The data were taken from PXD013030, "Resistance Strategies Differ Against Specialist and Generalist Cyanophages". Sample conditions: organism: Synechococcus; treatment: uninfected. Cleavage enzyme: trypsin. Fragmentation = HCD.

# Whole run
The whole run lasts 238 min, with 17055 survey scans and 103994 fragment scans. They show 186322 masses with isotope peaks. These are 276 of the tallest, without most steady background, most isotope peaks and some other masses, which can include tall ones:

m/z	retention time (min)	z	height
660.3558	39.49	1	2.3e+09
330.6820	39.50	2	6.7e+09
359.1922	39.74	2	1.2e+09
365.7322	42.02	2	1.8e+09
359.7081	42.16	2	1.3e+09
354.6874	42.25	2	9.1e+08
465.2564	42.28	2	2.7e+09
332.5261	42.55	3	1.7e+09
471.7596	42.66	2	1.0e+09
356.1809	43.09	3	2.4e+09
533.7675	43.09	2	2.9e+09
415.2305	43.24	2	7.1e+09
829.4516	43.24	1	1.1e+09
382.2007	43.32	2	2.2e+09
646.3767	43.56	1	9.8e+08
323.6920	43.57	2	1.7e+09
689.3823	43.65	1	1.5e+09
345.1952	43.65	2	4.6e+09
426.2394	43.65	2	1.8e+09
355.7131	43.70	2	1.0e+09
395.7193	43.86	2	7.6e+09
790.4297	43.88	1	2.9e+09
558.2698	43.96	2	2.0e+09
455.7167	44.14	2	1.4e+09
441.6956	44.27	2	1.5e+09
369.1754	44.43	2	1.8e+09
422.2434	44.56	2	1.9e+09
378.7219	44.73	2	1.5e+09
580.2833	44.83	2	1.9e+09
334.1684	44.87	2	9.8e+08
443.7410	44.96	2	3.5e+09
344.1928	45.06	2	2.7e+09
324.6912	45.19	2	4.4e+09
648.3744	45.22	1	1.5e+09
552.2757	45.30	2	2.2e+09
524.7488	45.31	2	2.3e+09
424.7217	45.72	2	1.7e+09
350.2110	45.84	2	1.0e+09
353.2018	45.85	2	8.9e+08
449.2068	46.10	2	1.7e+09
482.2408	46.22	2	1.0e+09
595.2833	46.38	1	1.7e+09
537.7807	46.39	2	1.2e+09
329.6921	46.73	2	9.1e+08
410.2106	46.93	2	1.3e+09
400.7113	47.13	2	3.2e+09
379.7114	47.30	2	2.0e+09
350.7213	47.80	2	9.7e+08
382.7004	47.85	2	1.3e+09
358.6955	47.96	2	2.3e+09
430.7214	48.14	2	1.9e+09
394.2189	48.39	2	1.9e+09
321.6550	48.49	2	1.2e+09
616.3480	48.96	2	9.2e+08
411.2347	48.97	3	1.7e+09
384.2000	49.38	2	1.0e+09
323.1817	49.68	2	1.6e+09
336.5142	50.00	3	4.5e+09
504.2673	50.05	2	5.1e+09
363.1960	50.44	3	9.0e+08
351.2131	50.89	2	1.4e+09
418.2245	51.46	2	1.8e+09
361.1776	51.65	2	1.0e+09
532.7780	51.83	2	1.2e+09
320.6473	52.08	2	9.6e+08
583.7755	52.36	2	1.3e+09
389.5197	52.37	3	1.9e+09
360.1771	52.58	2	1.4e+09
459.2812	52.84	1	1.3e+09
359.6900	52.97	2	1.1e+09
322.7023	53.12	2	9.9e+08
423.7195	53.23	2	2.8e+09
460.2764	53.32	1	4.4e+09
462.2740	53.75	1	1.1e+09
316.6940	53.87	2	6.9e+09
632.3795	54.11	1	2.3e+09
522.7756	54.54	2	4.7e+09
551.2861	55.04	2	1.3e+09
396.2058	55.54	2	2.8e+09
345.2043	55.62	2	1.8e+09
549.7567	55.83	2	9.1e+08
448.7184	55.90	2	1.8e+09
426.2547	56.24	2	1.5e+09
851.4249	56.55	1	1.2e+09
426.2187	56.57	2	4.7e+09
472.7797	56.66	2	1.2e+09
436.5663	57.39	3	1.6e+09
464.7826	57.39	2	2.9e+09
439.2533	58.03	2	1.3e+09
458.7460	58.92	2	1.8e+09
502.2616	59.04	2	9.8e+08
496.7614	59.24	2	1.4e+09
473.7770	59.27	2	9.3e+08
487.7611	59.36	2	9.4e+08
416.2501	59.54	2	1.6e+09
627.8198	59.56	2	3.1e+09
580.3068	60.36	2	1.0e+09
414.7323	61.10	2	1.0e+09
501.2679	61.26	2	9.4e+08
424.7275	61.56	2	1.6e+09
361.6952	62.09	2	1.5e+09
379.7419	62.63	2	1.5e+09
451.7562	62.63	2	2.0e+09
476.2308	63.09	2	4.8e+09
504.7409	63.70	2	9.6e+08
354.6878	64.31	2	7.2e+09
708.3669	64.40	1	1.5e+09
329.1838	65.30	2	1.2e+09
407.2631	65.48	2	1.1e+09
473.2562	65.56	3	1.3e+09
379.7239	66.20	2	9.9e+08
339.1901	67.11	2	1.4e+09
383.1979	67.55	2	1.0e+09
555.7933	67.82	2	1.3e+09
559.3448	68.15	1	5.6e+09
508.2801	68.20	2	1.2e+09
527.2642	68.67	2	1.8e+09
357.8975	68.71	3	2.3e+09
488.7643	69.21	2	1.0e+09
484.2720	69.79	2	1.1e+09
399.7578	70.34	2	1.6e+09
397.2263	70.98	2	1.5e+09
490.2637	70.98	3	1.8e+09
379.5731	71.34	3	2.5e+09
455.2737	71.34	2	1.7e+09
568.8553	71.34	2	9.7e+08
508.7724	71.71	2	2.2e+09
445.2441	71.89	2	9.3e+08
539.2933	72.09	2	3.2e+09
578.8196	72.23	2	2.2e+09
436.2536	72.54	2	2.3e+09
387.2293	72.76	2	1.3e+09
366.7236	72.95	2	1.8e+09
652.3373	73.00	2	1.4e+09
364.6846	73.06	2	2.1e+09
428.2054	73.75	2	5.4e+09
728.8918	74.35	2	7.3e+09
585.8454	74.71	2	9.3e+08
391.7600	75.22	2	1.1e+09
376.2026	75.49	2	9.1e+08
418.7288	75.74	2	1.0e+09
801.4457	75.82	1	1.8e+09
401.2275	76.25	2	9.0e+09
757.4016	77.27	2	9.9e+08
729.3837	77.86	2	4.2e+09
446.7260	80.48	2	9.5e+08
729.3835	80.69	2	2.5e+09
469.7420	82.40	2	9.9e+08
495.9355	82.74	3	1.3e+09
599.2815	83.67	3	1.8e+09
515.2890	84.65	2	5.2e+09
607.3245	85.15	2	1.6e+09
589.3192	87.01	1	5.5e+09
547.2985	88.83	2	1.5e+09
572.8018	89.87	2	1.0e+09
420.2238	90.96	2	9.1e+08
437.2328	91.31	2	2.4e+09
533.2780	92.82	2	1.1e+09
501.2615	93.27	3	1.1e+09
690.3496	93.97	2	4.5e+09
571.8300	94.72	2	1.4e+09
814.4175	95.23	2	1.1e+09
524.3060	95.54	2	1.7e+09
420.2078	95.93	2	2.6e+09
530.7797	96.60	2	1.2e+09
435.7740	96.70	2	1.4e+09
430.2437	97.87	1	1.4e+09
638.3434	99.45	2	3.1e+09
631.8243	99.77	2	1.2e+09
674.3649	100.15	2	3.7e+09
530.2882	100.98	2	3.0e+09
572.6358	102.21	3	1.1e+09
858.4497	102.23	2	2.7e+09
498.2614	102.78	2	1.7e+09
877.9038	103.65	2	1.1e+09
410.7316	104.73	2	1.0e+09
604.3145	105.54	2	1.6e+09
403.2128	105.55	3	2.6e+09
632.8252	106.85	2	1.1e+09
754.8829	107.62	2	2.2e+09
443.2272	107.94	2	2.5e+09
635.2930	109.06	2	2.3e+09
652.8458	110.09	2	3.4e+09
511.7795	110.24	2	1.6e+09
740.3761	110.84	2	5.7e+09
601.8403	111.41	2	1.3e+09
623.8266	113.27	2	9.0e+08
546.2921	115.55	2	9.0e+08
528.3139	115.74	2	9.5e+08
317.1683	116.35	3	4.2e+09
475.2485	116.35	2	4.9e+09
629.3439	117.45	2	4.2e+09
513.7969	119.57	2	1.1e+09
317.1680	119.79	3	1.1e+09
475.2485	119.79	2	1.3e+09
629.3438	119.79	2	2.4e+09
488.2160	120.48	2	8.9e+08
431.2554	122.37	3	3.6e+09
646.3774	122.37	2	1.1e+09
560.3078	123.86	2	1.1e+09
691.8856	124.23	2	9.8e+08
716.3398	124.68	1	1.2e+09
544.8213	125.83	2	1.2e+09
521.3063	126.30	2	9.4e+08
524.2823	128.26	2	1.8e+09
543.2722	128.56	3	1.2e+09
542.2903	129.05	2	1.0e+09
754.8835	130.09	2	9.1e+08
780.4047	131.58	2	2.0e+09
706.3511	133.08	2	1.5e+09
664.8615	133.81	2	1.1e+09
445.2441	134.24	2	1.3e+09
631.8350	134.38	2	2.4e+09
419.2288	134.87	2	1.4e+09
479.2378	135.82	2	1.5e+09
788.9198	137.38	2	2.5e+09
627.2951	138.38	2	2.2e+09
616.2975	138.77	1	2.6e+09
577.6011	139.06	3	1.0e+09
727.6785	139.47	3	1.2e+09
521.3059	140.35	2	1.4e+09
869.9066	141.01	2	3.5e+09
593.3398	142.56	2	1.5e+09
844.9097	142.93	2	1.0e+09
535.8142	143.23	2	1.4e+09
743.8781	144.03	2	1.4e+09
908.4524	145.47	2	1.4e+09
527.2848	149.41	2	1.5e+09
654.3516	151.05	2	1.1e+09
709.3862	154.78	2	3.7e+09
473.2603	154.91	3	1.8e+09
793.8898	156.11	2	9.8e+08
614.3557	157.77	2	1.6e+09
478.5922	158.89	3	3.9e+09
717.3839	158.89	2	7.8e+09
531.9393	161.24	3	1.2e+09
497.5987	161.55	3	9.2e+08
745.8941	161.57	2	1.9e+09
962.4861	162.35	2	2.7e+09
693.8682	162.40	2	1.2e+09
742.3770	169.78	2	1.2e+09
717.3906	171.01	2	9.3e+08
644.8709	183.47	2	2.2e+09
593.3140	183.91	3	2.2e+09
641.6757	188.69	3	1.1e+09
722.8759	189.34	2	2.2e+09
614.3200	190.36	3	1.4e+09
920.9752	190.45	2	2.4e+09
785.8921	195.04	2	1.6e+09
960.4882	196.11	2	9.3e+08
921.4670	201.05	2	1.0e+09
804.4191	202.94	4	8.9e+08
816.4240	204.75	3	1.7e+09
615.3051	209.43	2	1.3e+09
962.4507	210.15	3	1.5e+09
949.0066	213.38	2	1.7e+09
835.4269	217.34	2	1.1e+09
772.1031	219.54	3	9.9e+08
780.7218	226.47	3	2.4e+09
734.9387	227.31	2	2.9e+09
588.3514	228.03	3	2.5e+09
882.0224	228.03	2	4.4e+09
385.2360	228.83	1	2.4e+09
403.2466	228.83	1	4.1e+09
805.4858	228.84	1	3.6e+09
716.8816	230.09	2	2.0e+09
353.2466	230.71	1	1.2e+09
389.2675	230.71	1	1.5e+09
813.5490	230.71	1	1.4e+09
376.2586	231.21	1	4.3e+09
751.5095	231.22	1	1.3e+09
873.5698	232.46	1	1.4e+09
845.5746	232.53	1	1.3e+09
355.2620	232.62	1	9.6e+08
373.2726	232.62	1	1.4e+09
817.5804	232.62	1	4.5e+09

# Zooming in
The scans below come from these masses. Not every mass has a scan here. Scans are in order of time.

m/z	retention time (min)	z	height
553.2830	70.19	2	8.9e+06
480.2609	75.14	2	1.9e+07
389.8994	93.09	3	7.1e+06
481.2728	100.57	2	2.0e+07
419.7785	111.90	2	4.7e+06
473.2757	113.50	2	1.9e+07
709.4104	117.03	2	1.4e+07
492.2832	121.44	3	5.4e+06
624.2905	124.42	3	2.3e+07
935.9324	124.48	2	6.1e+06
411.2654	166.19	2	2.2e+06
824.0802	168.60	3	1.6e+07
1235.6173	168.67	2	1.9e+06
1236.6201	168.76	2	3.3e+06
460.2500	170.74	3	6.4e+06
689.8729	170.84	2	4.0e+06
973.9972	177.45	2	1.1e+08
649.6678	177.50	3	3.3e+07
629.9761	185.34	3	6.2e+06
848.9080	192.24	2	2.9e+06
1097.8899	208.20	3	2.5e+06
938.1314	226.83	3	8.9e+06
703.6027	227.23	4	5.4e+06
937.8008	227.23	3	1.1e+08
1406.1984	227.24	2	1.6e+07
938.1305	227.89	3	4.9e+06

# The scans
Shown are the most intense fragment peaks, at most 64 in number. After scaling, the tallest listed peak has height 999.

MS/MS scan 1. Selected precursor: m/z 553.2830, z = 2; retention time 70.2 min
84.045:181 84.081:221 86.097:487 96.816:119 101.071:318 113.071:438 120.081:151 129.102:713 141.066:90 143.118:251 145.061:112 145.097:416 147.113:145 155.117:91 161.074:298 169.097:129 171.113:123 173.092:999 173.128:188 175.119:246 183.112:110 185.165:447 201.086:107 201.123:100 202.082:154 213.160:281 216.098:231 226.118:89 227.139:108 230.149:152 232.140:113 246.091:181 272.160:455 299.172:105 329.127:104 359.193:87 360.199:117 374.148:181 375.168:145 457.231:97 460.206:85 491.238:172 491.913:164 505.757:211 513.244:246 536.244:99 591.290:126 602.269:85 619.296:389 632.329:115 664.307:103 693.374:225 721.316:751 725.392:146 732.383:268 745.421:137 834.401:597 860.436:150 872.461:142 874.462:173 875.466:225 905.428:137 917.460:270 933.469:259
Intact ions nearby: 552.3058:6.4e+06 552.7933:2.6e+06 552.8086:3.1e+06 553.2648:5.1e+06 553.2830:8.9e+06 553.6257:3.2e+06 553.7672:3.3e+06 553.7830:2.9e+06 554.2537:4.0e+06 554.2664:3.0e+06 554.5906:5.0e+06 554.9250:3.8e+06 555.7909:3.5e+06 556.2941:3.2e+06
Assignments: 147.113: y1+ +K; 536.244: y4+ +EEM; 721.316: y6+ +GQ; 834.401: y7+ +I; 933.469: y8+ +V; 173.092: b2+ +TA; 272.160: b3+ +V; 129.102: y1-H2O+; 145.097: a2+; 299.172: int IGQ; 84.045: immonium E-H2O; 84.081: immonium K-NH3; 86.097: immonium L/I; 101.071: immonium Q
Match: TAVIGQEEMK [near certain, 99%]

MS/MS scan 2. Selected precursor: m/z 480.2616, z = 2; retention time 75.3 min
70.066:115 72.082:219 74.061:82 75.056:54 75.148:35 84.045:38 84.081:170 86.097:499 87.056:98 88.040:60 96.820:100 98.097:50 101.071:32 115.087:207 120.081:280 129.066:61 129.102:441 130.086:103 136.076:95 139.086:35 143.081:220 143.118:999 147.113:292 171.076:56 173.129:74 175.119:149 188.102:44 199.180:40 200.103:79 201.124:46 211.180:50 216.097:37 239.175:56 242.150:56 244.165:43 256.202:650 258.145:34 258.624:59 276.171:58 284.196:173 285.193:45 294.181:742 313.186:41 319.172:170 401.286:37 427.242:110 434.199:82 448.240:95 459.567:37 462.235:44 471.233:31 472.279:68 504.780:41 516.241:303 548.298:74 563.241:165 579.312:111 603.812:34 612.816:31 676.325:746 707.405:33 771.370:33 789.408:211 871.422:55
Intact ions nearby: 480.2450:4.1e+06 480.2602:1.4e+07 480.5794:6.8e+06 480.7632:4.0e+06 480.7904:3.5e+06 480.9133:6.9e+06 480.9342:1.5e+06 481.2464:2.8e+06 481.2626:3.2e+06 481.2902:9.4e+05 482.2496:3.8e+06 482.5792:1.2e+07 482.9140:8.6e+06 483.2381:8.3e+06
Assignments: 175.119: y1+ +R; 319.172: y3+ +GS; 434.199: y4+ +D; 563.241: y5+ +E; 676.325: y6+ +L; 789.408: y7+ +L; 284.196: b2+ +[Carbamidomethyl]-IL; 143.118: a1+; 256.202: a2+; 84.045: immonium E-H2O; 86.097: immonium L/I; 88.040: immonium D
Match: [Carbamidomethyl]-ILLEDGSR [very likely, 85%] / anything else [long shot, 15%]

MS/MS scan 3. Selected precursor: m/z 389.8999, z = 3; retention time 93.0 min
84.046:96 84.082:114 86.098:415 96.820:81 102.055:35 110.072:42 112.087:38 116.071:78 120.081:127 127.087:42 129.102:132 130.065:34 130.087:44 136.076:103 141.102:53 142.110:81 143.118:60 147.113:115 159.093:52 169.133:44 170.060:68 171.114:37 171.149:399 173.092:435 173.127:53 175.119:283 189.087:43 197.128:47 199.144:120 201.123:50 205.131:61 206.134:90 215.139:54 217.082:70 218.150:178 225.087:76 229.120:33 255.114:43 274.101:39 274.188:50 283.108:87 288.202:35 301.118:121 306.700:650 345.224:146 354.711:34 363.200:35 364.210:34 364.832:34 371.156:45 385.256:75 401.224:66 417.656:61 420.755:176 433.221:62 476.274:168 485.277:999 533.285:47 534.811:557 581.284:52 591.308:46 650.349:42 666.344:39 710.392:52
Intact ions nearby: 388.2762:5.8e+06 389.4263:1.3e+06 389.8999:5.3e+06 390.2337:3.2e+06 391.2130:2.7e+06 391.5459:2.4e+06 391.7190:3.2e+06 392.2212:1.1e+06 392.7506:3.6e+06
Assignments: 175.119: y1+ +R; 288.202: y2+ +L; 385.256: y3+ +P; 306.700: y5++ +AR; 364.210: y6++ +D; 420.755: y7++ +L; 485.277: y8++ +E; 534.811: y9++ +V; 199.144: b2+ +VV; 710.392: y6-NH3+; 476.274: y8-H2O++; 171.149: a2+; 201.123: int VE-CO; 229.120: int VE; 86.098: immonium L/I; 102.055: immonium E; 112.087: immonium R-NH3
Match: VVELDARPLR [near certain, 99%]

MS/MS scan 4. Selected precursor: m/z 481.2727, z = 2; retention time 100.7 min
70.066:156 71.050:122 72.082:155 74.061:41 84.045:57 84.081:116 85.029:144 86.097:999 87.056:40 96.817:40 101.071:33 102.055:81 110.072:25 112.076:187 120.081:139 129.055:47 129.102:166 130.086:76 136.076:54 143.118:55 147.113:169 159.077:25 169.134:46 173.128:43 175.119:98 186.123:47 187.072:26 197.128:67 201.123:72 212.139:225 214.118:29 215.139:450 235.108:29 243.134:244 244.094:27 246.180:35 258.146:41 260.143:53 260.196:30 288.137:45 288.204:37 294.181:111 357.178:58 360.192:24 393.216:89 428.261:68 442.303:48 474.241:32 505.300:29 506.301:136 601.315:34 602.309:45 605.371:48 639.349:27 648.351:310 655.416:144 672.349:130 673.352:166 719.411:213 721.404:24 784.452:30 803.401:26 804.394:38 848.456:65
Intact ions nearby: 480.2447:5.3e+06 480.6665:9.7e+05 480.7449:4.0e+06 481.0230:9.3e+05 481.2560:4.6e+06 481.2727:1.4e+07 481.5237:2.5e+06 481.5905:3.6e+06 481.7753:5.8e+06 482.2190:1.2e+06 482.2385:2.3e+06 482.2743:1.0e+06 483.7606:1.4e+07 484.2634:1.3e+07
Assignments: 147.113: y1+ +K; 246.180: y2+ +V; 393.216: y3+ +M[Oxidation]; 506.301: y4+ +L; 605.371: y5+ +V; 719.411: y6+ +N; 848.456: y7+ +E; 243.134: b2+ +LE; 357.178: b3+ +N; 129.102: y1-H2O+; 130.086: y1-NH3+; 442.303: y4-CH4SO+; 655.416: y6-CH4SO+; 784.452: y7-CH4SO+; 215.139: a2+; 186.123: int NV-CO; 214.118: int NV; 244.094: int EN; 360.192: int VLM[Oxidation]; 474.241: int NVLM[Oxidation]; 72.082: immonium V; 84.045: immonium E-H2O; 84.081: immonium K-NH3; 86.097: immonium L/I; 87.056: immonium N; 102.055: immonium E
Match: LENVLM[Oxidation]VK [near certain, 99%]

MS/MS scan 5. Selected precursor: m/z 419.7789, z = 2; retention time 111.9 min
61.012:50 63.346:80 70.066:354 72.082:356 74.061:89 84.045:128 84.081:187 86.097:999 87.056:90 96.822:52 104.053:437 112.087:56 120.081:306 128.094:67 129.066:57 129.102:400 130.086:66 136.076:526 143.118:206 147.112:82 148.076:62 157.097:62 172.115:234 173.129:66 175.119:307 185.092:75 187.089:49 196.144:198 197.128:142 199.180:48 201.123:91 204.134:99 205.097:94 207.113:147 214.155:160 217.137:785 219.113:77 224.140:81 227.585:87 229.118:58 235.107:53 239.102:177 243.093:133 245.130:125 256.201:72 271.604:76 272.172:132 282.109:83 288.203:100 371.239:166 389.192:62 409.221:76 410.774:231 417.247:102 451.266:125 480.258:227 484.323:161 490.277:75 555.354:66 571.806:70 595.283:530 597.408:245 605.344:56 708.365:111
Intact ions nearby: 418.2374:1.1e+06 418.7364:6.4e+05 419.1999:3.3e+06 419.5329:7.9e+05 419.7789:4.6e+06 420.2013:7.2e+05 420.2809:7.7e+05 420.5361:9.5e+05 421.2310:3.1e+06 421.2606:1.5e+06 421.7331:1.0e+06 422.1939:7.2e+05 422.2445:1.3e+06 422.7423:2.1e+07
Assignments: 175.119: y1+ +R; 272.172: y2+ +P; 371.239: y3+ +V; 484.323: y4+ +L; 597.408: y5+ +L; 224.140: b2-H2O+; 214.155: a2+; 410.774: precursor-H2O++; 70.066: immonium P; 72.082: immonium V; 84.045: immonium Q-NH3; 86.097: immonium L/I; 112.087: immonium R-NH3
Match: QILLVPR [very likely, 85%] / anything else [long shot, 15%]
Probably mixed in: MLDAFSR/2 at m/z 420.21, with 245.130: b2+; 409.221: y3+; 480.258: y4+; 595.283: y5+; 708.365: y6+

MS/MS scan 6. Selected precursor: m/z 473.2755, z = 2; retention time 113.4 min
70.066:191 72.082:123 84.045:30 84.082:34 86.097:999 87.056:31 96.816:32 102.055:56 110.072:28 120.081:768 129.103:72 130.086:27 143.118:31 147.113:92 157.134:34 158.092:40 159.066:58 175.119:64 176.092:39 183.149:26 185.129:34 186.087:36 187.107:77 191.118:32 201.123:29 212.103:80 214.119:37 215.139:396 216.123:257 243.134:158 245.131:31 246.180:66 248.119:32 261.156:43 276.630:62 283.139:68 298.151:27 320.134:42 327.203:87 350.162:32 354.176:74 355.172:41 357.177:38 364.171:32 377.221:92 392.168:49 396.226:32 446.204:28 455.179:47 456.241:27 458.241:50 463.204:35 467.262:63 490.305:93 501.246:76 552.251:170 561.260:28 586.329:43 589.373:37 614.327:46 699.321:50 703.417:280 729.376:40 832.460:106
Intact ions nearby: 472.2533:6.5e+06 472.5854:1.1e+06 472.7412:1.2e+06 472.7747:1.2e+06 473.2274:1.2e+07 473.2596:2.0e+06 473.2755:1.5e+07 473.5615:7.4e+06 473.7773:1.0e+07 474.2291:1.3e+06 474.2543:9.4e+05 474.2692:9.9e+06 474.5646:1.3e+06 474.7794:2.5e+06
Compared with scan 4, the neutral mass is about 15.99 Da lighter. Shared peaks include that scan's b2+, b3+, y1+ and y2+. Moved by the same mass: scan 4's y3+ to 377.221, y4+ to 490.305, y5+ to 589.373, y6+ to 703.417, y7+ to 832.460.
Assignments: 147.113: y1+ +K; 246.180: y2+ +V; 377.221: y3+ +M; 490.305: y4+ +L; 589.373: y5+ +V; 703.417: y6+ +N; 832.460: y7+ +E; 243.134: b2+ +LE; 357.177: b3+ +N; 456.241: b4+ +V; 129.103: y1-H2O+; 130.086: y1-NH3+; 215.139: a2+; 214.119: int NV; 245.131: int LM; 327.203: int NVL; 458.241: int NVLM; 72.082: immonium V; 84.045: immonium E-H2O; 84.082: immonium K-NH3; 86.097: immonium L/I; 87.056: immonium N; 102.055: immonium E
Match: LENVLMVK [near certain, 99%]

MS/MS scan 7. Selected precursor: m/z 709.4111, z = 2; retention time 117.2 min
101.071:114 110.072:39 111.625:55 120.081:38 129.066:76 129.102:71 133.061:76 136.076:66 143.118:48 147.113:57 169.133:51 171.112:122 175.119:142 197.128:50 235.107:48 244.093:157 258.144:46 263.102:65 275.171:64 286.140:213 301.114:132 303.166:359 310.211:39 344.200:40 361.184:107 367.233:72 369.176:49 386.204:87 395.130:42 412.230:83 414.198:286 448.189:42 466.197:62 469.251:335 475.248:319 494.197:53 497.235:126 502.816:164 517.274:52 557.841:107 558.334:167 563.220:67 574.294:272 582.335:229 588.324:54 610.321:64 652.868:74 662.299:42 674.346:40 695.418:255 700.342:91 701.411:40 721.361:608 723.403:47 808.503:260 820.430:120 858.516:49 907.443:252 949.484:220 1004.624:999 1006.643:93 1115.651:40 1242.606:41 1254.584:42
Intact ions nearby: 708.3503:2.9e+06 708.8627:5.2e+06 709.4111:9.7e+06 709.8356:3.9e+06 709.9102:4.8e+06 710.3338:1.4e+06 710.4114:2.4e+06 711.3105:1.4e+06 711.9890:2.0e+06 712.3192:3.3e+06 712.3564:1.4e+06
Assignments: 147.113: y1+ +K; 275.171: y2+ +Q; 412.230: y3+ +H; 469.251: y4+ +G; 582.335: y5+ +I; 695.418: y6+ +L; 808.503: y7+ +L; 1004.624: y9+ +PV; 502.816: y9++; 652.868: y12++ +GDQ; 171.112: b2+ +LG; 286.140: b3+ +D; 414.198: b4+ +Q; 610.321: b6+ +PV; 723.403: b7+ +L; 129.102: y1-H2O+; 1115.651: y10-NH3+; 558.334: y10-NH3++; 143.118: a2+; 258.144: a3+; 386.204: a4+; 169.133: int PV-CO; 197.128: int PV; 244.093: int DQ; 301.114: int GDQ; 310.211: int PVL; 101.071: immonium Q; 110.072: immonium H
Match: LGDQPVLLIGHQK [near certain, 99%]

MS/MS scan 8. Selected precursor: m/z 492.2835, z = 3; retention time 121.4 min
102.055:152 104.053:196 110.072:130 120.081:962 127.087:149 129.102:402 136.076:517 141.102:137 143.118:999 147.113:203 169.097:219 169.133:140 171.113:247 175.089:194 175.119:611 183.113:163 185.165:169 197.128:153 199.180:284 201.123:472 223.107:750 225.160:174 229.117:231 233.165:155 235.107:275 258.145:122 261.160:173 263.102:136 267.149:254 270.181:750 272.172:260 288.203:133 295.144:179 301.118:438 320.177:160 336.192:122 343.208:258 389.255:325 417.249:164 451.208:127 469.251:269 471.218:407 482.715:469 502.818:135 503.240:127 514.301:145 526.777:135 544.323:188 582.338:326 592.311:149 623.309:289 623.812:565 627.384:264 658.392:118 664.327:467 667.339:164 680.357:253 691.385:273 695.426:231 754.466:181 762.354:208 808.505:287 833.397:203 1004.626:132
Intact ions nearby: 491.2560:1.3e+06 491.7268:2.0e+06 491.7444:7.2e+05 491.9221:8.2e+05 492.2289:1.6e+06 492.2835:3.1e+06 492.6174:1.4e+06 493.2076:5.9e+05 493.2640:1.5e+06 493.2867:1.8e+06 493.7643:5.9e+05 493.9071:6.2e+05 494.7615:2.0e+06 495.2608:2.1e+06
Against scan 7, this peptide measures about 57.02 Da heavier. Recurring here: scan 7's y1+, y4+, y5+, y6+, y7+, y9+ and y9++. Moved by the same mass: that scan's b4+ to 471.218, b6+ to 667.339.
Assignments: 147.113: y1+ +K; 469.251: y4+ +GHQ; 582.338: y5+ +I; 695.426: y6+ +L; 808.505: y7+ +L; 1004.626: y9+ +PV; 502.818: y9++; 171.113: b1+ +[Carbamidomethyl]-L; 471.218: b4+ +GDQ; 667.339: b6+ +PV; 129.102: y1-H2O+; 258.145: y2-NH3+; 143.118: a1+; 110.072: immonium H
Match: [Carbamidomethyl]-LGDQPVLLIGHQK [toss-up, 55%] / LGD[Carbamidomethyl]QPVLLIGHQK [long shot, 15%] / anything else [long shot, 30%]
These differ only in where the modification sits.

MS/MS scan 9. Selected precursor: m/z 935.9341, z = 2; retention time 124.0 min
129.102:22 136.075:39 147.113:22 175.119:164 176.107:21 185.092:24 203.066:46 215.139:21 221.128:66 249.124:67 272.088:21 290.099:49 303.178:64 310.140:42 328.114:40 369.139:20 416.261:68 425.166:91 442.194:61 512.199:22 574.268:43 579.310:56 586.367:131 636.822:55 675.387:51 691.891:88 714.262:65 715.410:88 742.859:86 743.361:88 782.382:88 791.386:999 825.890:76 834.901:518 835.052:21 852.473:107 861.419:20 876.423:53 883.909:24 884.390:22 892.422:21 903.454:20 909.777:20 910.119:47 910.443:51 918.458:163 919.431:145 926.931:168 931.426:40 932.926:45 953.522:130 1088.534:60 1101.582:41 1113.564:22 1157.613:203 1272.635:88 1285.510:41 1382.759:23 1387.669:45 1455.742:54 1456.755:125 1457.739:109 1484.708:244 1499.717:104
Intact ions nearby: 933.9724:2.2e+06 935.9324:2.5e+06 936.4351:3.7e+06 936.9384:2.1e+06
Assignments: 175.119: y1+ +R; 303.178: y2+ +Q; 416.261: y3+ +L; 586.367: y5+ +GL; 715.410: y6+ +E; 852.473: y7+ +H; 953.522: y8+ +T; 1157.613: y10+ +GF; 579.310: y10++; 1272.635: y11+ +D; 636.822: y11++; 1387.669: y12+ +D; 1484.708: y13+ +P; 742.859: y13++; 791.386: y14++ +P; 834.901: y15++ +S; 892.422: y16++ +D; 203.066: b2+ +SD; 290.099: b3+ +S; 714.262: b7+; 1285.510: b12+; 782.382: y14-H2O++; 825.890: y15-H2O++; 883.909: y16-NH3++; 272.088: b3-H2O+; 369.139: b4-H2O+; 926.931: precursor-H2O++; 185.092: int SP; 221.128: int FT-CO; 249.124: int FT; 310.140: int PPD; 328.114: int PDD; 425.166: int PPDD; 743.361: y13++ isotope
Match: SDSPPDDGFTHEGLLQR [near certain, 99%]

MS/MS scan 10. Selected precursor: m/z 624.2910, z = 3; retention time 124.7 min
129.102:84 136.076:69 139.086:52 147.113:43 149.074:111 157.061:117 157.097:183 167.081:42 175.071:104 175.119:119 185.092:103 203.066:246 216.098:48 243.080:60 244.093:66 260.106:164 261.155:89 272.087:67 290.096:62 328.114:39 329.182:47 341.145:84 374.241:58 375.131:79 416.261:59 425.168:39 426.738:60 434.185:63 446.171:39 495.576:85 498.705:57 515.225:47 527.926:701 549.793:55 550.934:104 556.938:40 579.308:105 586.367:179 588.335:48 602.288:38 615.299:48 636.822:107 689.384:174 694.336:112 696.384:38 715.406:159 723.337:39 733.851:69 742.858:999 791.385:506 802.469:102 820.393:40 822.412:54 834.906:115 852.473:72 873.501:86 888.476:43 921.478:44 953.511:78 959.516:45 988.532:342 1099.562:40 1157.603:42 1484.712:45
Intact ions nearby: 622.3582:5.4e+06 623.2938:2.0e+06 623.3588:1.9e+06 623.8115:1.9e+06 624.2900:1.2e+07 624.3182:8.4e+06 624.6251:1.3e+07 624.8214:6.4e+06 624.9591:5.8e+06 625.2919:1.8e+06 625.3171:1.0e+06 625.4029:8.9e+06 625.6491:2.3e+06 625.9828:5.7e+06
The same neutral mass as scan 9, in a different charge state. The peaks in common include that scan's y8+, y10+, y10++, y11++, y13+, y13++, y14++ and y15++.
Assignments: 175.119: y1+ +R; 416.261: y3+ +LQ; 586.367: y5+ +GL; 715.406: y6+ +E; 852.473: y7+ +H; 426.738: y7++; 953.511: y8+ +T; 1157.603: y10+ +GF; 579.308: y10++; 636.822: y11++ +D; 694.336: y12++ +D; 1484.712: y13+ +P; 742.858: y13++; 791.385: y14++ +P; 527.926: y14+++; 834.906: y15++ +S; 556.938: y15+++; 203.066: b2+ +SD; 290.096: b3+ +S; 733.851: y13-H2O++; 272.087: b3-H2O+; 175.071: a2+; 157.097: int SP-CO; 167.081: int SP-H2O; 185.092: int SP; 328.114: int PDD; 425.168: int PPDD; 515.225: int FTHE
Match: SDSPPDDGFTHEGLLQR [near certain, 99%]

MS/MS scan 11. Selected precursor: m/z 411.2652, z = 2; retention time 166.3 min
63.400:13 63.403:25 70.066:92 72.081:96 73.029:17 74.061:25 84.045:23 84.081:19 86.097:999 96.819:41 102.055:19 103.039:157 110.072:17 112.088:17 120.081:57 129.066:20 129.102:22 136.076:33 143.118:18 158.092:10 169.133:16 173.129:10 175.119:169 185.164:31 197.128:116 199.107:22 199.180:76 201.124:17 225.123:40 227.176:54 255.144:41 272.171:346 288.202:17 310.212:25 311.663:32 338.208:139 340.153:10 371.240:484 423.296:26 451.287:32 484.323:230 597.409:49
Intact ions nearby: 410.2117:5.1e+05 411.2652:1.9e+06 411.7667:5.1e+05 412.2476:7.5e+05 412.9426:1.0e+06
Compared with scan 5, this peptide measures about 17.03 Da lighter. The peaks in common include that scan's y1+, y2+, y3+, y4+ and y5+.
Assignments: 175.119: y1+ +R; 272.171: y2+ +P; 371.240: y3+ +V; 484.323: y4+ +L; 597.409: y5+ +L; 225.123: b2+ +[Gln->pyro-Glu]-QI; 338.208: b3+ +L; 451.287: b4+ +L; 158.092: y1-NH3+; 255.144: y2-NH3+; 84.045: a1+; 197.128: a2+; 310.212: a3+; 423.296: a4+; 199.180: int IL-CO; 227.176: int IL; 70.066: immonium P; 72.081: immonium V; 86.097: immonium L/I; 112.088: immonium R-NH3
Match: [Gln->pyro-Glu]-QILLVPR [very likely, 85%] / anything else [long shot, 15%]

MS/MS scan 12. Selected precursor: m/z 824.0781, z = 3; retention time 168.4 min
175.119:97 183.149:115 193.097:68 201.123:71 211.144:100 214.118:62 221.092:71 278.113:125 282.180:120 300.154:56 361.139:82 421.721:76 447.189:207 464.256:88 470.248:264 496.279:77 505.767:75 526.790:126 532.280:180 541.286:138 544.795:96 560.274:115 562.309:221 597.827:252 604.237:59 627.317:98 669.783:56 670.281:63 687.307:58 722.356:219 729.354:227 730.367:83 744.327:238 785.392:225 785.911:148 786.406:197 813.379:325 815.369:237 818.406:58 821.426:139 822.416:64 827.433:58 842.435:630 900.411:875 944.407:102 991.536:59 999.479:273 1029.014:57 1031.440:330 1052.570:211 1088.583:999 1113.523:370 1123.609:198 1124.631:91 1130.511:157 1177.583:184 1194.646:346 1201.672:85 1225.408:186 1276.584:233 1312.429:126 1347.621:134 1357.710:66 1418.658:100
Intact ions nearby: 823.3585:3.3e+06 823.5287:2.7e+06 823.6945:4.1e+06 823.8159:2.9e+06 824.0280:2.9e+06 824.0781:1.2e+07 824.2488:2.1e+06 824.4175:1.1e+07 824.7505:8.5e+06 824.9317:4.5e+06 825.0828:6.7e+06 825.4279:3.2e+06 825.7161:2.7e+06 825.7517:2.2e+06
Assignments: 464.256: y4+; 627.317: y5+ +Y; 813.379: y7+ +GE; 900.411: y8+ +S; 999.479: y9+ +V; 1113.523: y10+ +N; 1276.584: y11+ +Y; 1347.621: y12+ +A; 1418.658: y13+ +A; 729.354: b6+; 842.435: b7+ +L; 421.721: b7++; 470.248: b8++ +P; 1052.570: b9+ +I; 526.790: b9++; 1123.609: b10+ +A; 562.309: b10++; 1194.646: b11+ +A; 597.827: b11++; 1357.710: b12+ +Y; 785.911: b14++ +NV; 818.406: precursor-NH3+++; 183.149: int LP-CO; 211.144: int LP; 214.118: int NV; 278.113: int YN; 282.180: int PIA; 786.406: b14++ isotope
Match: LRNESELPIAAYNVSGEYSMVK [near certain, 99%]

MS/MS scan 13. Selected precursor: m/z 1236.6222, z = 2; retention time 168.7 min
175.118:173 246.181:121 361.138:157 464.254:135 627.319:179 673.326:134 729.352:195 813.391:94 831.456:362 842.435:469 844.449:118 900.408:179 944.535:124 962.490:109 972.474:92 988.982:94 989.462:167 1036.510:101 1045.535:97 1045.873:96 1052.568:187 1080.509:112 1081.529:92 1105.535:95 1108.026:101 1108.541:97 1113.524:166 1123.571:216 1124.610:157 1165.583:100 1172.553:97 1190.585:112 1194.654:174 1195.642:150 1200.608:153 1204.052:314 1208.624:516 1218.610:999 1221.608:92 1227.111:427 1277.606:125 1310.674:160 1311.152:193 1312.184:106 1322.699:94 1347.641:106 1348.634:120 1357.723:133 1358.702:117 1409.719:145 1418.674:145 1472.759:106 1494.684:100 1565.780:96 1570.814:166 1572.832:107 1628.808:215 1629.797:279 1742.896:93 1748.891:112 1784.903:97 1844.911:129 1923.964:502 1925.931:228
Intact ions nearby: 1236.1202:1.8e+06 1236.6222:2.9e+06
Assignments: 246.181: y2+ +VK; 464.254: y4+ +SM; 627.319: y5+ +Y; 813.391: y7+ +GE; 900.408: y8+ +S; 1113.524: y10+ +NV; 1347.641: y12+ +AY; 1418.674: y13+ +A; 1628.808: y15+ +PI; 729.352: b6+; 842.435: b7+ +L; 1052.568: b9+ +PI; 1194.654: b11+ +AA; 1357.723: b12+ +Y; 1570.814: b14+ +NV; 1227.111: precursor-NH3++; 1348.634: y12+ isotope
Match: LRNESELPIAAYNVSGEYSMVK selected as M+2 [near certain, 99%]

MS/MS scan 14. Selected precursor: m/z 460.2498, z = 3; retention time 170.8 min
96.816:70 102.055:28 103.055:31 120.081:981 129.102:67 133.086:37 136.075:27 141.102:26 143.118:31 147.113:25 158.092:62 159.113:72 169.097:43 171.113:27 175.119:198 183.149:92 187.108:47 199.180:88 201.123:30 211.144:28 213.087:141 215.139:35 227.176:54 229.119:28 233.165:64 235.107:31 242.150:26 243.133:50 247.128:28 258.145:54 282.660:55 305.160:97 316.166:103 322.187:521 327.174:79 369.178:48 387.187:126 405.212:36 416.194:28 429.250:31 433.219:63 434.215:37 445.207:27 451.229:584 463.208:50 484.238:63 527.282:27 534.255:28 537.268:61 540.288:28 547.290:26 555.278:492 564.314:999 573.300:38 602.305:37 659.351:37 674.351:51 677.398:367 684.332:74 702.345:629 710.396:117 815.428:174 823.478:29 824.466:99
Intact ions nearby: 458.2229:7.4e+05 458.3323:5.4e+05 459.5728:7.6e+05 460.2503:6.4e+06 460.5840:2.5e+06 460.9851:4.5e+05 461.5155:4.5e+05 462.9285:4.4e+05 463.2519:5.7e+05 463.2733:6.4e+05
Assignments: 175.119: y1+ +R; 322.187: y2+ +F; 451.229: y3+ +E; 564.314: y4+ +L; 282.660: y4++; 677.398: y5+ +L; 824.466: y6+ +F; 258.145: b2+ +KE; 387.187: b3+ +E; 484.238: b4+ +P; 555.278: b5+ +A; 702.345: b6+ +F; 815.428: b7+ +L; 158.092: y1-NH3+; 305.160: y2-NH3+; 433.219: y3-H2O+; 547.290: y4-NH3+; 369.178: b3-H2O+; 537.268: b5-H2O+; 684.332: b6-H2O+; 527.282: a5+; 674.351: a6+; 141.102: int PA-CO; 169.097: int PA; 199.180: int LL-CO; 215.139: int LE-CO; 227.176: int LL; 243.133: int LE; 316.166: int PAF; 429.250: int PAFL; 445.207: int EPAF; 102.055: immonium E; 120.081: immonium F
Match: KEEPAFLLEFR [near certain, 99%]

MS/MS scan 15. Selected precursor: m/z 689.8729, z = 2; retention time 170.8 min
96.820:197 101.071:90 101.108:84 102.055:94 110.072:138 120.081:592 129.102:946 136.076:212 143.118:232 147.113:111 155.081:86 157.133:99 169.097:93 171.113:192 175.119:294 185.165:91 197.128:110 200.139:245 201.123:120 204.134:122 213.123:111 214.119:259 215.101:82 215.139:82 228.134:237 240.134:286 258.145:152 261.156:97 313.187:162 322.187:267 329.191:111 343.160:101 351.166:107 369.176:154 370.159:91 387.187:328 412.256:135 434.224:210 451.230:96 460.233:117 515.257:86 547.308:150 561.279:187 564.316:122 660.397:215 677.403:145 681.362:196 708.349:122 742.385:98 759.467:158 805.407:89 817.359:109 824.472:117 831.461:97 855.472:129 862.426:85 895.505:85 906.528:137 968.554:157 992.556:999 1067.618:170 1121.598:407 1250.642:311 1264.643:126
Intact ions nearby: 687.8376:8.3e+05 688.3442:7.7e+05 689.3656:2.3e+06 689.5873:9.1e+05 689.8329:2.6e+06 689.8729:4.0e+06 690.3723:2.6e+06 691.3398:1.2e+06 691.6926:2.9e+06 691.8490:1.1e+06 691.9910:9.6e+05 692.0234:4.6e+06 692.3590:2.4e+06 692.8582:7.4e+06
The same neutral mass as scan 14, in a different charge state and at about the same time. Shared peaks include that scan's b2+, b3+, y1+, y2+, y3+, y4+, y5+ and y6+.
Assignments: 175.119: y1+ +R; 322.187: y2+ +F; 451.230: y3+ +E; 564.316: y4+ +L; 677.403: y5+ +L; 824.472: y6+ +F; 895.505: y7+ +A; 992.556: y8+ +P; 1121.598: y9+ +E; 1250.642: y10+ +E; 258.145: b2+ +KE; 387.187: b3+ +E; 240.134: b2-H2O+; 369.176: b3-H2O+; 370.159: b3-NH3+; 343.160: b6-NH3++; 101.108: a1+; 681.362: precursor-NH3++; 169.097: int PA; 102.055: immonium E; 120.081: immonium F
Match: KEEPAFLLEFR [near certain, 99%]

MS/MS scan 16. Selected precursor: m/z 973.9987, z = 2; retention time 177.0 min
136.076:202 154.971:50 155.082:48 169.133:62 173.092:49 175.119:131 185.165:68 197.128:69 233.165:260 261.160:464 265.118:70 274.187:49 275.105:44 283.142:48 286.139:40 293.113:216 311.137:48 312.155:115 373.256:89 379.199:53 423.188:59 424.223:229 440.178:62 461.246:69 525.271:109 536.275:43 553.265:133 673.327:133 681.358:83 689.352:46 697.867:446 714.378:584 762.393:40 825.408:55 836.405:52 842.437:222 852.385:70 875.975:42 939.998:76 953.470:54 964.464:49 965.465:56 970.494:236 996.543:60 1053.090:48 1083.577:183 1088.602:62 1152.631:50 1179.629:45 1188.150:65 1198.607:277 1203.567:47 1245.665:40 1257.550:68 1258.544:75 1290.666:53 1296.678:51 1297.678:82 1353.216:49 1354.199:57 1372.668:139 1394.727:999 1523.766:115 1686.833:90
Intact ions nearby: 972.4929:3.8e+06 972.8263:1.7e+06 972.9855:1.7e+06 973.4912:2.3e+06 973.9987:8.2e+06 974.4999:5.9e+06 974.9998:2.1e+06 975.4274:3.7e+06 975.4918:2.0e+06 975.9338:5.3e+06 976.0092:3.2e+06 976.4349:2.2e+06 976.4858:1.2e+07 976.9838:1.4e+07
Assignments: 175.119: y1+ +R; 274.187: y2+ +V; 373.256: y3+ +V; 714.378: y6+ +PED; 842.437: y7+ +Q; 970.494: y8+ +Q; 1083.577: y9+ +L; 1198.607: y10+ +D; 1297.678: y11+ +V; 1394.727: y12+ +P; 697.867: y12++; 1523.766: y13+ +E; 762.393: y13++; 1686.833: y14+ +Y; 261.160: b2+ +LF; 424.223: b3+ +Y; 553.265: b4+ +E; 825.408: y7-NH3+; 953.470: y8-NH3+; 689.352: y12-NH3++; 233.165: a2+; 525.271: a4+; 169.133: int PV-CO; 197.128: int PV; 265.118: int YE-CO; 283.142: int FY-CO; 293.113: int YE; 311.137: int FY; 312.155: int PVD; 440.178: int FYE; 681.358: int PVDLQQ; 136.076: immonium Y
Match: LFYEPVDLQQPEDVVR [near certain, 99%]

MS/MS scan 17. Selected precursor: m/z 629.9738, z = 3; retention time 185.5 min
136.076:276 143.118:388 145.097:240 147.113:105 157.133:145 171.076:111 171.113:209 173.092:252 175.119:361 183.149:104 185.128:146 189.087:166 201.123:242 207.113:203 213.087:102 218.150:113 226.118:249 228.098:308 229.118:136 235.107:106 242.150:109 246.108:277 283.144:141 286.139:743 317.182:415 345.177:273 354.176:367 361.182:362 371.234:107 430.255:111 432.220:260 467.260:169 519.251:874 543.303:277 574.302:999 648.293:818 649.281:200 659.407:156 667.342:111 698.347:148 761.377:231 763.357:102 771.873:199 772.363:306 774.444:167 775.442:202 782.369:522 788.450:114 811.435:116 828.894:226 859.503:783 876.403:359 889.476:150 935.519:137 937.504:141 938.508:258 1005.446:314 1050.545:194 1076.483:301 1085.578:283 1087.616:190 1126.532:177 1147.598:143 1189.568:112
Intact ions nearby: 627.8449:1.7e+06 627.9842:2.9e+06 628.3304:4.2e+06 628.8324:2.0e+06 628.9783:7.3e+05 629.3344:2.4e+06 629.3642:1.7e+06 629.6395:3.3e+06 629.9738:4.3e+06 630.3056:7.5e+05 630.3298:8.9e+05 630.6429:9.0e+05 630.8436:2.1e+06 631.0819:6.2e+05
Assignments: 175.119: y1+ +R; 361.182: y3+ +GE; 432.220: y4+ +A; 519.251: y5+ +S; 648.293: y6+ +E; 761.377: y7+ +L; 876.403: y8+ +D; 1005.446: y9+ +E; 1076.483: y10+ +A; 1189.568: y11+ +L; 771.873: y14++ +PQQ; 189.087: b2+ +ST; 246.108: b3+ +G; 345.177: b4+ +V; 698.347: b7+ +PQQ; 811.435: b8+ +L; 1126.532: b11+ +AED; 763.357: y14-NH3++; 171.076: b2-H2O+; 228.098: b3-H2O+; 317.182: a4+; 354.176: int PQQ; 467.260: int PQQL; 667.342: int PQQLAE
Match: STGVPQQLAEDLESAGER selected as M+1 [near certain, 99%]

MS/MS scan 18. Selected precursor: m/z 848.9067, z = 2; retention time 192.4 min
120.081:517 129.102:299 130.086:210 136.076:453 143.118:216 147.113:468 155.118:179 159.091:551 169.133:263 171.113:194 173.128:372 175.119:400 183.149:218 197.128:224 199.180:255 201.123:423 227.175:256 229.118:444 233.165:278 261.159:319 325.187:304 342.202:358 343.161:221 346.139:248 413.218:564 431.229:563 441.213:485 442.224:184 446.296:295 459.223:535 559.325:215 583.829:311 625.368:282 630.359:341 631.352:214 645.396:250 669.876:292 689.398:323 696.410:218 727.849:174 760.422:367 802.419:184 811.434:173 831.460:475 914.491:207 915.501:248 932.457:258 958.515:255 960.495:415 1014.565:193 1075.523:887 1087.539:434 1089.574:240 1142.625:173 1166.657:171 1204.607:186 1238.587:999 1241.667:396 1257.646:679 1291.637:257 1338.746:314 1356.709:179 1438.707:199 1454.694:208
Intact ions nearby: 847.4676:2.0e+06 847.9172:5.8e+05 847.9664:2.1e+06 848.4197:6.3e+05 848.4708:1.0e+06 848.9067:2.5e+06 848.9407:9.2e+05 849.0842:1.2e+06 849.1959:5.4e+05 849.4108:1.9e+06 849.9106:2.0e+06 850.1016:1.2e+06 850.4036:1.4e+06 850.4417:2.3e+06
Assignments: 147.113: y1+ +K; 446.296: y4+ +SLV; 645.396: y6+ +AQ; 760.422: y7+ +D; 831.460: y8+ +A; 960.495: y9+ +E; 1075.523: y10+ +D; 1238.587: y11+ +Y; 1438.707: y13+ +SI; 346.139: b3+ +[Gln->pyro-Glu]-QFS; 459.223: b4+ +I; 129.102: y1-H2O+; 130.086: y1-NH3+; 441.213: b4-H2O+; 431.229: a4+; 120.081: immonium F; 136.076: immonium Y
Match: [Gln->pyro-Glu]-QFSIYDEADAQSLVK [near certain, 99%]

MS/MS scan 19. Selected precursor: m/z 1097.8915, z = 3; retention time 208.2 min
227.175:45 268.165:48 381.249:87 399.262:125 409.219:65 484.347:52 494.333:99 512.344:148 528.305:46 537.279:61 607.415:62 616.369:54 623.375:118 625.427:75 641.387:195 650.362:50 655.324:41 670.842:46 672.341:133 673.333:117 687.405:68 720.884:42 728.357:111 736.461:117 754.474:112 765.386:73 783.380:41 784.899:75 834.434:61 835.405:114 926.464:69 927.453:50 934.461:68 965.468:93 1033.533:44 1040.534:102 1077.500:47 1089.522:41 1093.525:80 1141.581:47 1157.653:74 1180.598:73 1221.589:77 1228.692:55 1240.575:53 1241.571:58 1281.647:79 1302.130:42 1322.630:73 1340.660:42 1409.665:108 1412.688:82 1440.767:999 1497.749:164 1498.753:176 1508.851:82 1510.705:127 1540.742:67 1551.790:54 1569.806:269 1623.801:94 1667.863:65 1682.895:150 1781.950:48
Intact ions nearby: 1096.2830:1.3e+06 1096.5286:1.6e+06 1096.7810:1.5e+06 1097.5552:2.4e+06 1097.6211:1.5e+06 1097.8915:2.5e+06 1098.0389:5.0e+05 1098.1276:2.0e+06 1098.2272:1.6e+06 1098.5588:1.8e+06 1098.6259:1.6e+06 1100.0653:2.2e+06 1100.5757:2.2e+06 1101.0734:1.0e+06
Assignments: 409.219: y3+ +YAR; 537.279: y4+ +Q; 650.362: y5+ +L; 765.386: y6+ +D; 965.468: y8+ +EA; 1093.525: y9+ +Q; 1221.589: y10+ +Q; 1322.630: y11+ +T; 1409.665: y12+ +S; 1510.705: y13+ +T; 1623.801: y14+ +I; 728.357: b6+; 927.453: b8+ +QA; 1040.534: b9+ +L; 1141.581: b10+ +T; 670.842: b12++ +QA; 784.899: b14++ +DL; 1667.863: b15+ +V; 834.434: b15++
Match: RIEAEEQALTQADLVITSTQQEADLQYAR selected as M+1 [near certain, 99%]

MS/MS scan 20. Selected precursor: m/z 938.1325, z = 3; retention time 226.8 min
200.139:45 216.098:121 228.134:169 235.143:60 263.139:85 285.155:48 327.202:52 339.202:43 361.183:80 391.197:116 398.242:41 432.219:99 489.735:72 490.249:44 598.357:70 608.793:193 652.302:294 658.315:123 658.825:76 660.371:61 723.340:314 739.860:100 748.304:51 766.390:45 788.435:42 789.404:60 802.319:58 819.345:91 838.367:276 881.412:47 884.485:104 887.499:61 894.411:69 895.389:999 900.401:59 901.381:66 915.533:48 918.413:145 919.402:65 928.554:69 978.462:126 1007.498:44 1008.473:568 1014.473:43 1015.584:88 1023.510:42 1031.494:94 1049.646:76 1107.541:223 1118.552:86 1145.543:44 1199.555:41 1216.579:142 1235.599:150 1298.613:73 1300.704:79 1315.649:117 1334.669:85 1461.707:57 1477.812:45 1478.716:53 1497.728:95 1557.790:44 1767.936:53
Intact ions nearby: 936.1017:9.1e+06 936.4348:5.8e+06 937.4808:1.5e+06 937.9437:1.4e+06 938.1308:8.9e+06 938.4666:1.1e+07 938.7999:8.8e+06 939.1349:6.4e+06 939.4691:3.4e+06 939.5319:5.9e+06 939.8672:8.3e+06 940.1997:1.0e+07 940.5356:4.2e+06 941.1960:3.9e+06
Assignments: 361.183: y3+ +GER; 432.219: y4+ +A; 652.302: y6+ +GY; 723.340: y7+ +A; 838.367: y8+ +N[Deamidated]; 895.389: y9+ +G; 1008.473: y10+ +L; 1107.541: y11+ +V; 1235.599: y12+ +Q; 1334.669: y13+ +V; 1497.728: y14+ +Y; 216.098: b2+ +NT; 748.304: b7+; 819.345: b8+ +A; 918.413: b9+ +V; 1031.494: b10+ +I; 1145.543: b11+ +N; 1216.579: b12+ +A; 1315.649: b13+ +V; 1478.716: b14+ +Y; 658.825: y13-H2O++; 802.319: b8-NH3+; 900.401: b9-H2O+; 901.381: b9-NH3+; 1014.473: b10-NH3+; 1199.555: b12-NH3+; 1298.613: b13-NH3+; 200.139: int IN-CO; 228.134: int IN; 235.143: int VY-CO; 263.139: int VY; 285.155: int NAV; 327.202: int VIN; 391.197: int YVQ; 398.242: int AVIN
Match: NTESSTQAVINAVYVQVLGN[Deamidated]AGYAGER [near certain, 99%]

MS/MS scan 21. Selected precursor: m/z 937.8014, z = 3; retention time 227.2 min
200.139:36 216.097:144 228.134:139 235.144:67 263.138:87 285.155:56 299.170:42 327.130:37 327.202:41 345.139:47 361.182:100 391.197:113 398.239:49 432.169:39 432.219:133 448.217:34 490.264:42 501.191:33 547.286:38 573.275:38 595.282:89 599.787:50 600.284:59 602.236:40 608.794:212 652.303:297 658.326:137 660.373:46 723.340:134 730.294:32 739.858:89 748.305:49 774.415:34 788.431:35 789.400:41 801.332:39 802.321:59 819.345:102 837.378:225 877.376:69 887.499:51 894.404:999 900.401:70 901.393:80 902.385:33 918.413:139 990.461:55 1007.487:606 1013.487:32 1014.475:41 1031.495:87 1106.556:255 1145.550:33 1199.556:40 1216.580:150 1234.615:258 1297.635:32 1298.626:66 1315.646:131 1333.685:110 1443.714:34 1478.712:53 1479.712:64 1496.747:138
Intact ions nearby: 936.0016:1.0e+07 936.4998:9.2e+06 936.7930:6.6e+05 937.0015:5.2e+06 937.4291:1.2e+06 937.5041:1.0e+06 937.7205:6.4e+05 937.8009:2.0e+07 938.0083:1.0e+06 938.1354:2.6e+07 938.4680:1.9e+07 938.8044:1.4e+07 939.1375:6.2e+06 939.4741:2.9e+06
Compared with scan 20, this peptide measures about 0.99 Da lighter. Recurring here: scan 20's b11+, b12+, b13+, b14+, y3+, y4+, y6+ and y7+. Shifted by that mass: scan 20's y8+ to 837.378, y9+ to 894.404, y10+ to 1007.487, y11+ to 1106.556, y12+ to 1234.615.
Assignments: 361.182: y3+ +GER; 432.219: y4+ +A; 595.282: y5+ +Y; 652.303: y6+ +G; 723.340: y7+ +A; 837.378: y8+ +N; 894.404: y9+ +G; 1007.487: y10+ +L; 1106.556: y11+ +V; 1234.615: y12+ +Q; 1333.685: y13+ +V; 1496.747: y14+ +Y; 216.097: b2+ +NT; 345.139: b3+ +E; 432.169: b4+ +S; 748.305: b7+ +STQ; 819.345: b8+ +A; 918.413: b9+ +V; 1031.495: b10+ +I; 1145.550: b11+ +N; 1216.580: b12+ +A; 1315.646: b13+ +V; 1478.712: b14+ +Y; 877.376: y9-NH3+; 990.461: y10-NH3+; 1479.712: y14-NH3+; 789.400: y15-H2O++; 327.130: b3-H2O+; 501.191: b5-H2O+; 602.236: b6-H2O+; 730.294: b7-H2O+; 801.332: b8-H2O+; 802.321: b8-NH3+; 900.401: b9-H2O+; 901.393: b9-NH3+; 1013.487: b10-H2O+; 1014.475: b10-NH3+; 1199.556: b12-NH3+; 1297.635: b13-H2O+; 1298.626: b13-NH3+; 200.139: int IN-CO; 228.134: int IN; 235.144: int VY-CO; 263.138: int VY; 285.155: int NAV; 299.170: int QAV; 327.202: int VIN; 391.197: int YVQ; 398.239: int AVIN; 448.217: int NAVY; 490.264: int VYVQ
Match: NTESSTQAVINAVYVQVLGNAGYAGER [near certain, 99%]

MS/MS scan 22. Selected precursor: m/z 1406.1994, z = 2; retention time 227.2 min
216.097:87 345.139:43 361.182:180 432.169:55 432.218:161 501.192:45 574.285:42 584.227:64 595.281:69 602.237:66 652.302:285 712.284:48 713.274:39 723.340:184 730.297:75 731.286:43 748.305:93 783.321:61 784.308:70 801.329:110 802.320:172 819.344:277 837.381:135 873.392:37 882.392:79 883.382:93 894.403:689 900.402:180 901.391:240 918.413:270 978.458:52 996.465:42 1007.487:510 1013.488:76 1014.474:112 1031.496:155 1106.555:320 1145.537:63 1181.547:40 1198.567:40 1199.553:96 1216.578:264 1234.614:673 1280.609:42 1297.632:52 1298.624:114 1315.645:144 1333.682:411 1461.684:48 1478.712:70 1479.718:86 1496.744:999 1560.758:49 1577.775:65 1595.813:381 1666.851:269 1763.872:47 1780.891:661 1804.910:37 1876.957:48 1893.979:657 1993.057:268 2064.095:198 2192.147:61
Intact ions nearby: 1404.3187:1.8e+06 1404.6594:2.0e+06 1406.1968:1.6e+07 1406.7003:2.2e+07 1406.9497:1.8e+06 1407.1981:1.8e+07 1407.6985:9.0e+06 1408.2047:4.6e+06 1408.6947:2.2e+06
The same neutral mass as scan 21, at another charge and at about the same time. The peaks in common include scan 21's y7+, y8+, y9+, y10+, y11+, y12+, y13+ and y14+.
Assignments: 361.182: y3+ +GER; 432.218: y4+ +A; 595.281: y5+ +Y; 652.302: y6+ +G; 723.340: y7+ +A; 837.381: y8+ +N; 894.403: y9+ +G; 1007.487: y10+ +L; 1106.555: y11+ +V; 1234.614: y12+ +Q; 1333.682: y13+ +V; 1496.744: y14+ +Y; 1595.813: y15+ +V; 1666.851: y16+ +A; 1780.891: y17+ +N; 1893.979: y18+ +I; 1993.057: y19+ +V; 2064.095: y20+ +A; 2192.147: y21+ +Q; 216.097: b2+ +NT; 345.139: b3+ +E; 432.169: b4+ +S; 748.305: b7+ +STQ; 819.344: b8+ +A; 918.413: b9+ +V; 1031.496: b10+ +I; 1145.537: b11+ +N; 1216.578: b12+ +A; 1315.645: b13+ +V; 1478.712: b14+ +Y; 1577.775: b15+ +V; 1804.910: b17+ +QV; 1479.718: y14-NH3+; 1763.872: y17-NH3+; 1876.957: y18-NH3+; 501.192: b5-H2O+; 602.237: b6-H2O+; 730.297: b7-H2O+; 731.286: b7-NH3+; 801.329: b8-H2O+; 802.320: b8-NH3+; 900.402: b9-H2O+; 901.391: b9-NH3+; 1013.488: b10-H2O+; 1014.474: b10-NH3+; 1198.567: b12-H2O+; 1199.553: b12-NH3+; 1297.632: b13-H2O+; 1298.624: b13-NH3+; 1461.684: b14-NH3+; 1560.758: b15-NH3+
Match: NTESSTQAVINAVYVQVLGNAGYAGER [near certain, 99%]

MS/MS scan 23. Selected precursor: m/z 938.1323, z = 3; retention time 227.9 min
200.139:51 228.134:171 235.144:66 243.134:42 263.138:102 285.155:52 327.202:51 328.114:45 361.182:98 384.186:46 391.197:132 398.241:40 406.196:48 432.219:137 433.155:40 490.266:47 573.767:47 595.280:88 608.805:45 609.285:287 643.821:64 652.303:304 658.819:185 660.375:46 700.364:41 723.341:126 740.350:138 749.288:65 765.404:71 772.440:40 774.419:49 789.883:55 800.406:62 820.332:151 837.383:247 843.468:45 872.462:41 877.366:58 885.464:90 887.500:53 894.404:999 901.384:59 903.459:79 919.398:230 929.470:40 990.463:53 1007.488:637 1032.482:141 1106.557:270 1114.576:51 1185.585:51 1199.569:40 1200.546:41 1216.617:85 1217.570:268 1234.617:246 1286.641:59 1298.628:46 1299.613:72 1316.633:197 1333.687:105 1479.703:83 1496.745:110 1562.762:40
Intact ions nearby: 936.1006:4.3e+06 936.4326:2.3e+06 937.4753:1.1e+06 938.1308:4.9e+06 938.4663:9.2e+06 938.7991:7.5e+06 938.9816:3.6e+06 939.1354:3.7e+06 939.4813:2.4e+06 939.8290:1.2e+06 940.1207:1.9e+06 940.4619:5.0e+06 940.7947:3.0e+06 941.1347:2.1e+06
Same precursor as scan 20. A modification may sit on another residue here, which would move the fragments between the two sites. Recurring here: scan 20's y3+, y4+, y6+ and y7+.
Assignments: 361.182: y3+ +GER; 432.219: y4+ +A; 595.280: y5+ +Y; 652.303: y6+ +G; 723.341: y7+ +A; 837.383: y8+ +N; 894.404: y9+ +G; 1007.488: y10+ +L; 1106.557: y11+ +V; 1234.617: y12+ +Q; 1333.687: y13+ +V; 1496.745: y14+ +Y; 433.155: b4+; 749.288: b7+ +STQ; 820.332: b8+ +A; 919.398: b9+ +V; 1032.482: b10+ +I; 1217.570: b12+ +NA; 1316.633: b13+ +V; 1479.703: b14+ +Y; 990.463: y10-NH3+; 608.805: y12-H2O++; 328.114: b3-H2O+; 901.384: b9-H2O+; 1200.546: b12-NH3+; 1299.613: b13-NH3+; 200.139: int IN-CO; 228.134: int IN; 235.144: int VY-CO; 263.138: int VY; 285.155: int NAV; 327.202: int VIN; 391.197: int YVQ; 398.241: int AVIN; 490.266: int VYVQ
Match: N[Deamidated]TESSTQAVINAVYVQVLGNAGYAGER [very likely, 95%]

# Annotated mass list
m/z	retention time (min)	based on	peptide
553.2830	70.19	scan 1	TAVIGQEEMK
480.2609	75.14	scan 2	[Carbamidomethyl]-ILLEDGSR
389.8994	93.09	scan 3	VVELDARPLR
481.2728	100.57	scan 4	LENVLM[Oxidation]VK
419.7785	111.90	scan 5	QILLVPR
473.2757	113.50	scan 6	LENVLMVK
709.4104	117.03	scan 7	LGDQPVLLIGHQK
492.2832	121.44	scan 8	[Carbamidomethyl]-LGDQPVLLIGHQK (uncertain)
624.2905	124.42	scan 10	SDSPPDDGFTHEGLLQR
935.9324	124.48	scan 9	SDSPPDDGFTHEGLLQR
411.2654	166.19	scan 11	[Gln->pyro-Glu]-QILLVPR
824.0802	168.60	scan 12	LRNESELPIAAYNVSGEYSMVK
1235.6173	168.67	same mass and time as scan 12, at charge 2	LRNESELPIAAYNVSGEYSMVK
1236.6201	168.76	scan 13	LRNESELPIAAYNVSGEYSMVK selected as M+2
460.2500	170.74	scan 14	KEEPAFLLEFR
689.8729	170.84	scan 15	KEEPAFLLEFR
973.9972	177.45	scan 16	LFYEPVDLQQPEDVVR
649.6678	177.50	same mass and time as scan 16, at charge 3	LFYEPVDLQQPEDVVR
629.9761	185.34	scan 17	STGVPQQLAEDLESAGER selected as M+1
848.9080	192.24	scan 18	[Gln->pyro-Glu]-QFSIYDEADAQSLVK
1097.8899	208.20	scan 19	RIEAEEQALTQADLVITSTQQEADLQYAR selected as M+1
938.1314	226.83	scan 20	NTESSTQAVINAVYVQVLGN[Deamidated]AGYAGER
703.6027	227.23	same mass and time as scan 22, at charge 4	NTESSTQAVINAVYVQVLGNAGYAGER
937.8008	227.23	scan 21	NTESSTQAVINAVYVQVLGNAGYAGER
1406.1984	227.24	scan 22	NTESSTQAVINAVYVQVLGNAGYAGER
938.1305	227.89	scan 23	N[Deamidated]TESSTQAVINAVYVQVLGNAGYAGER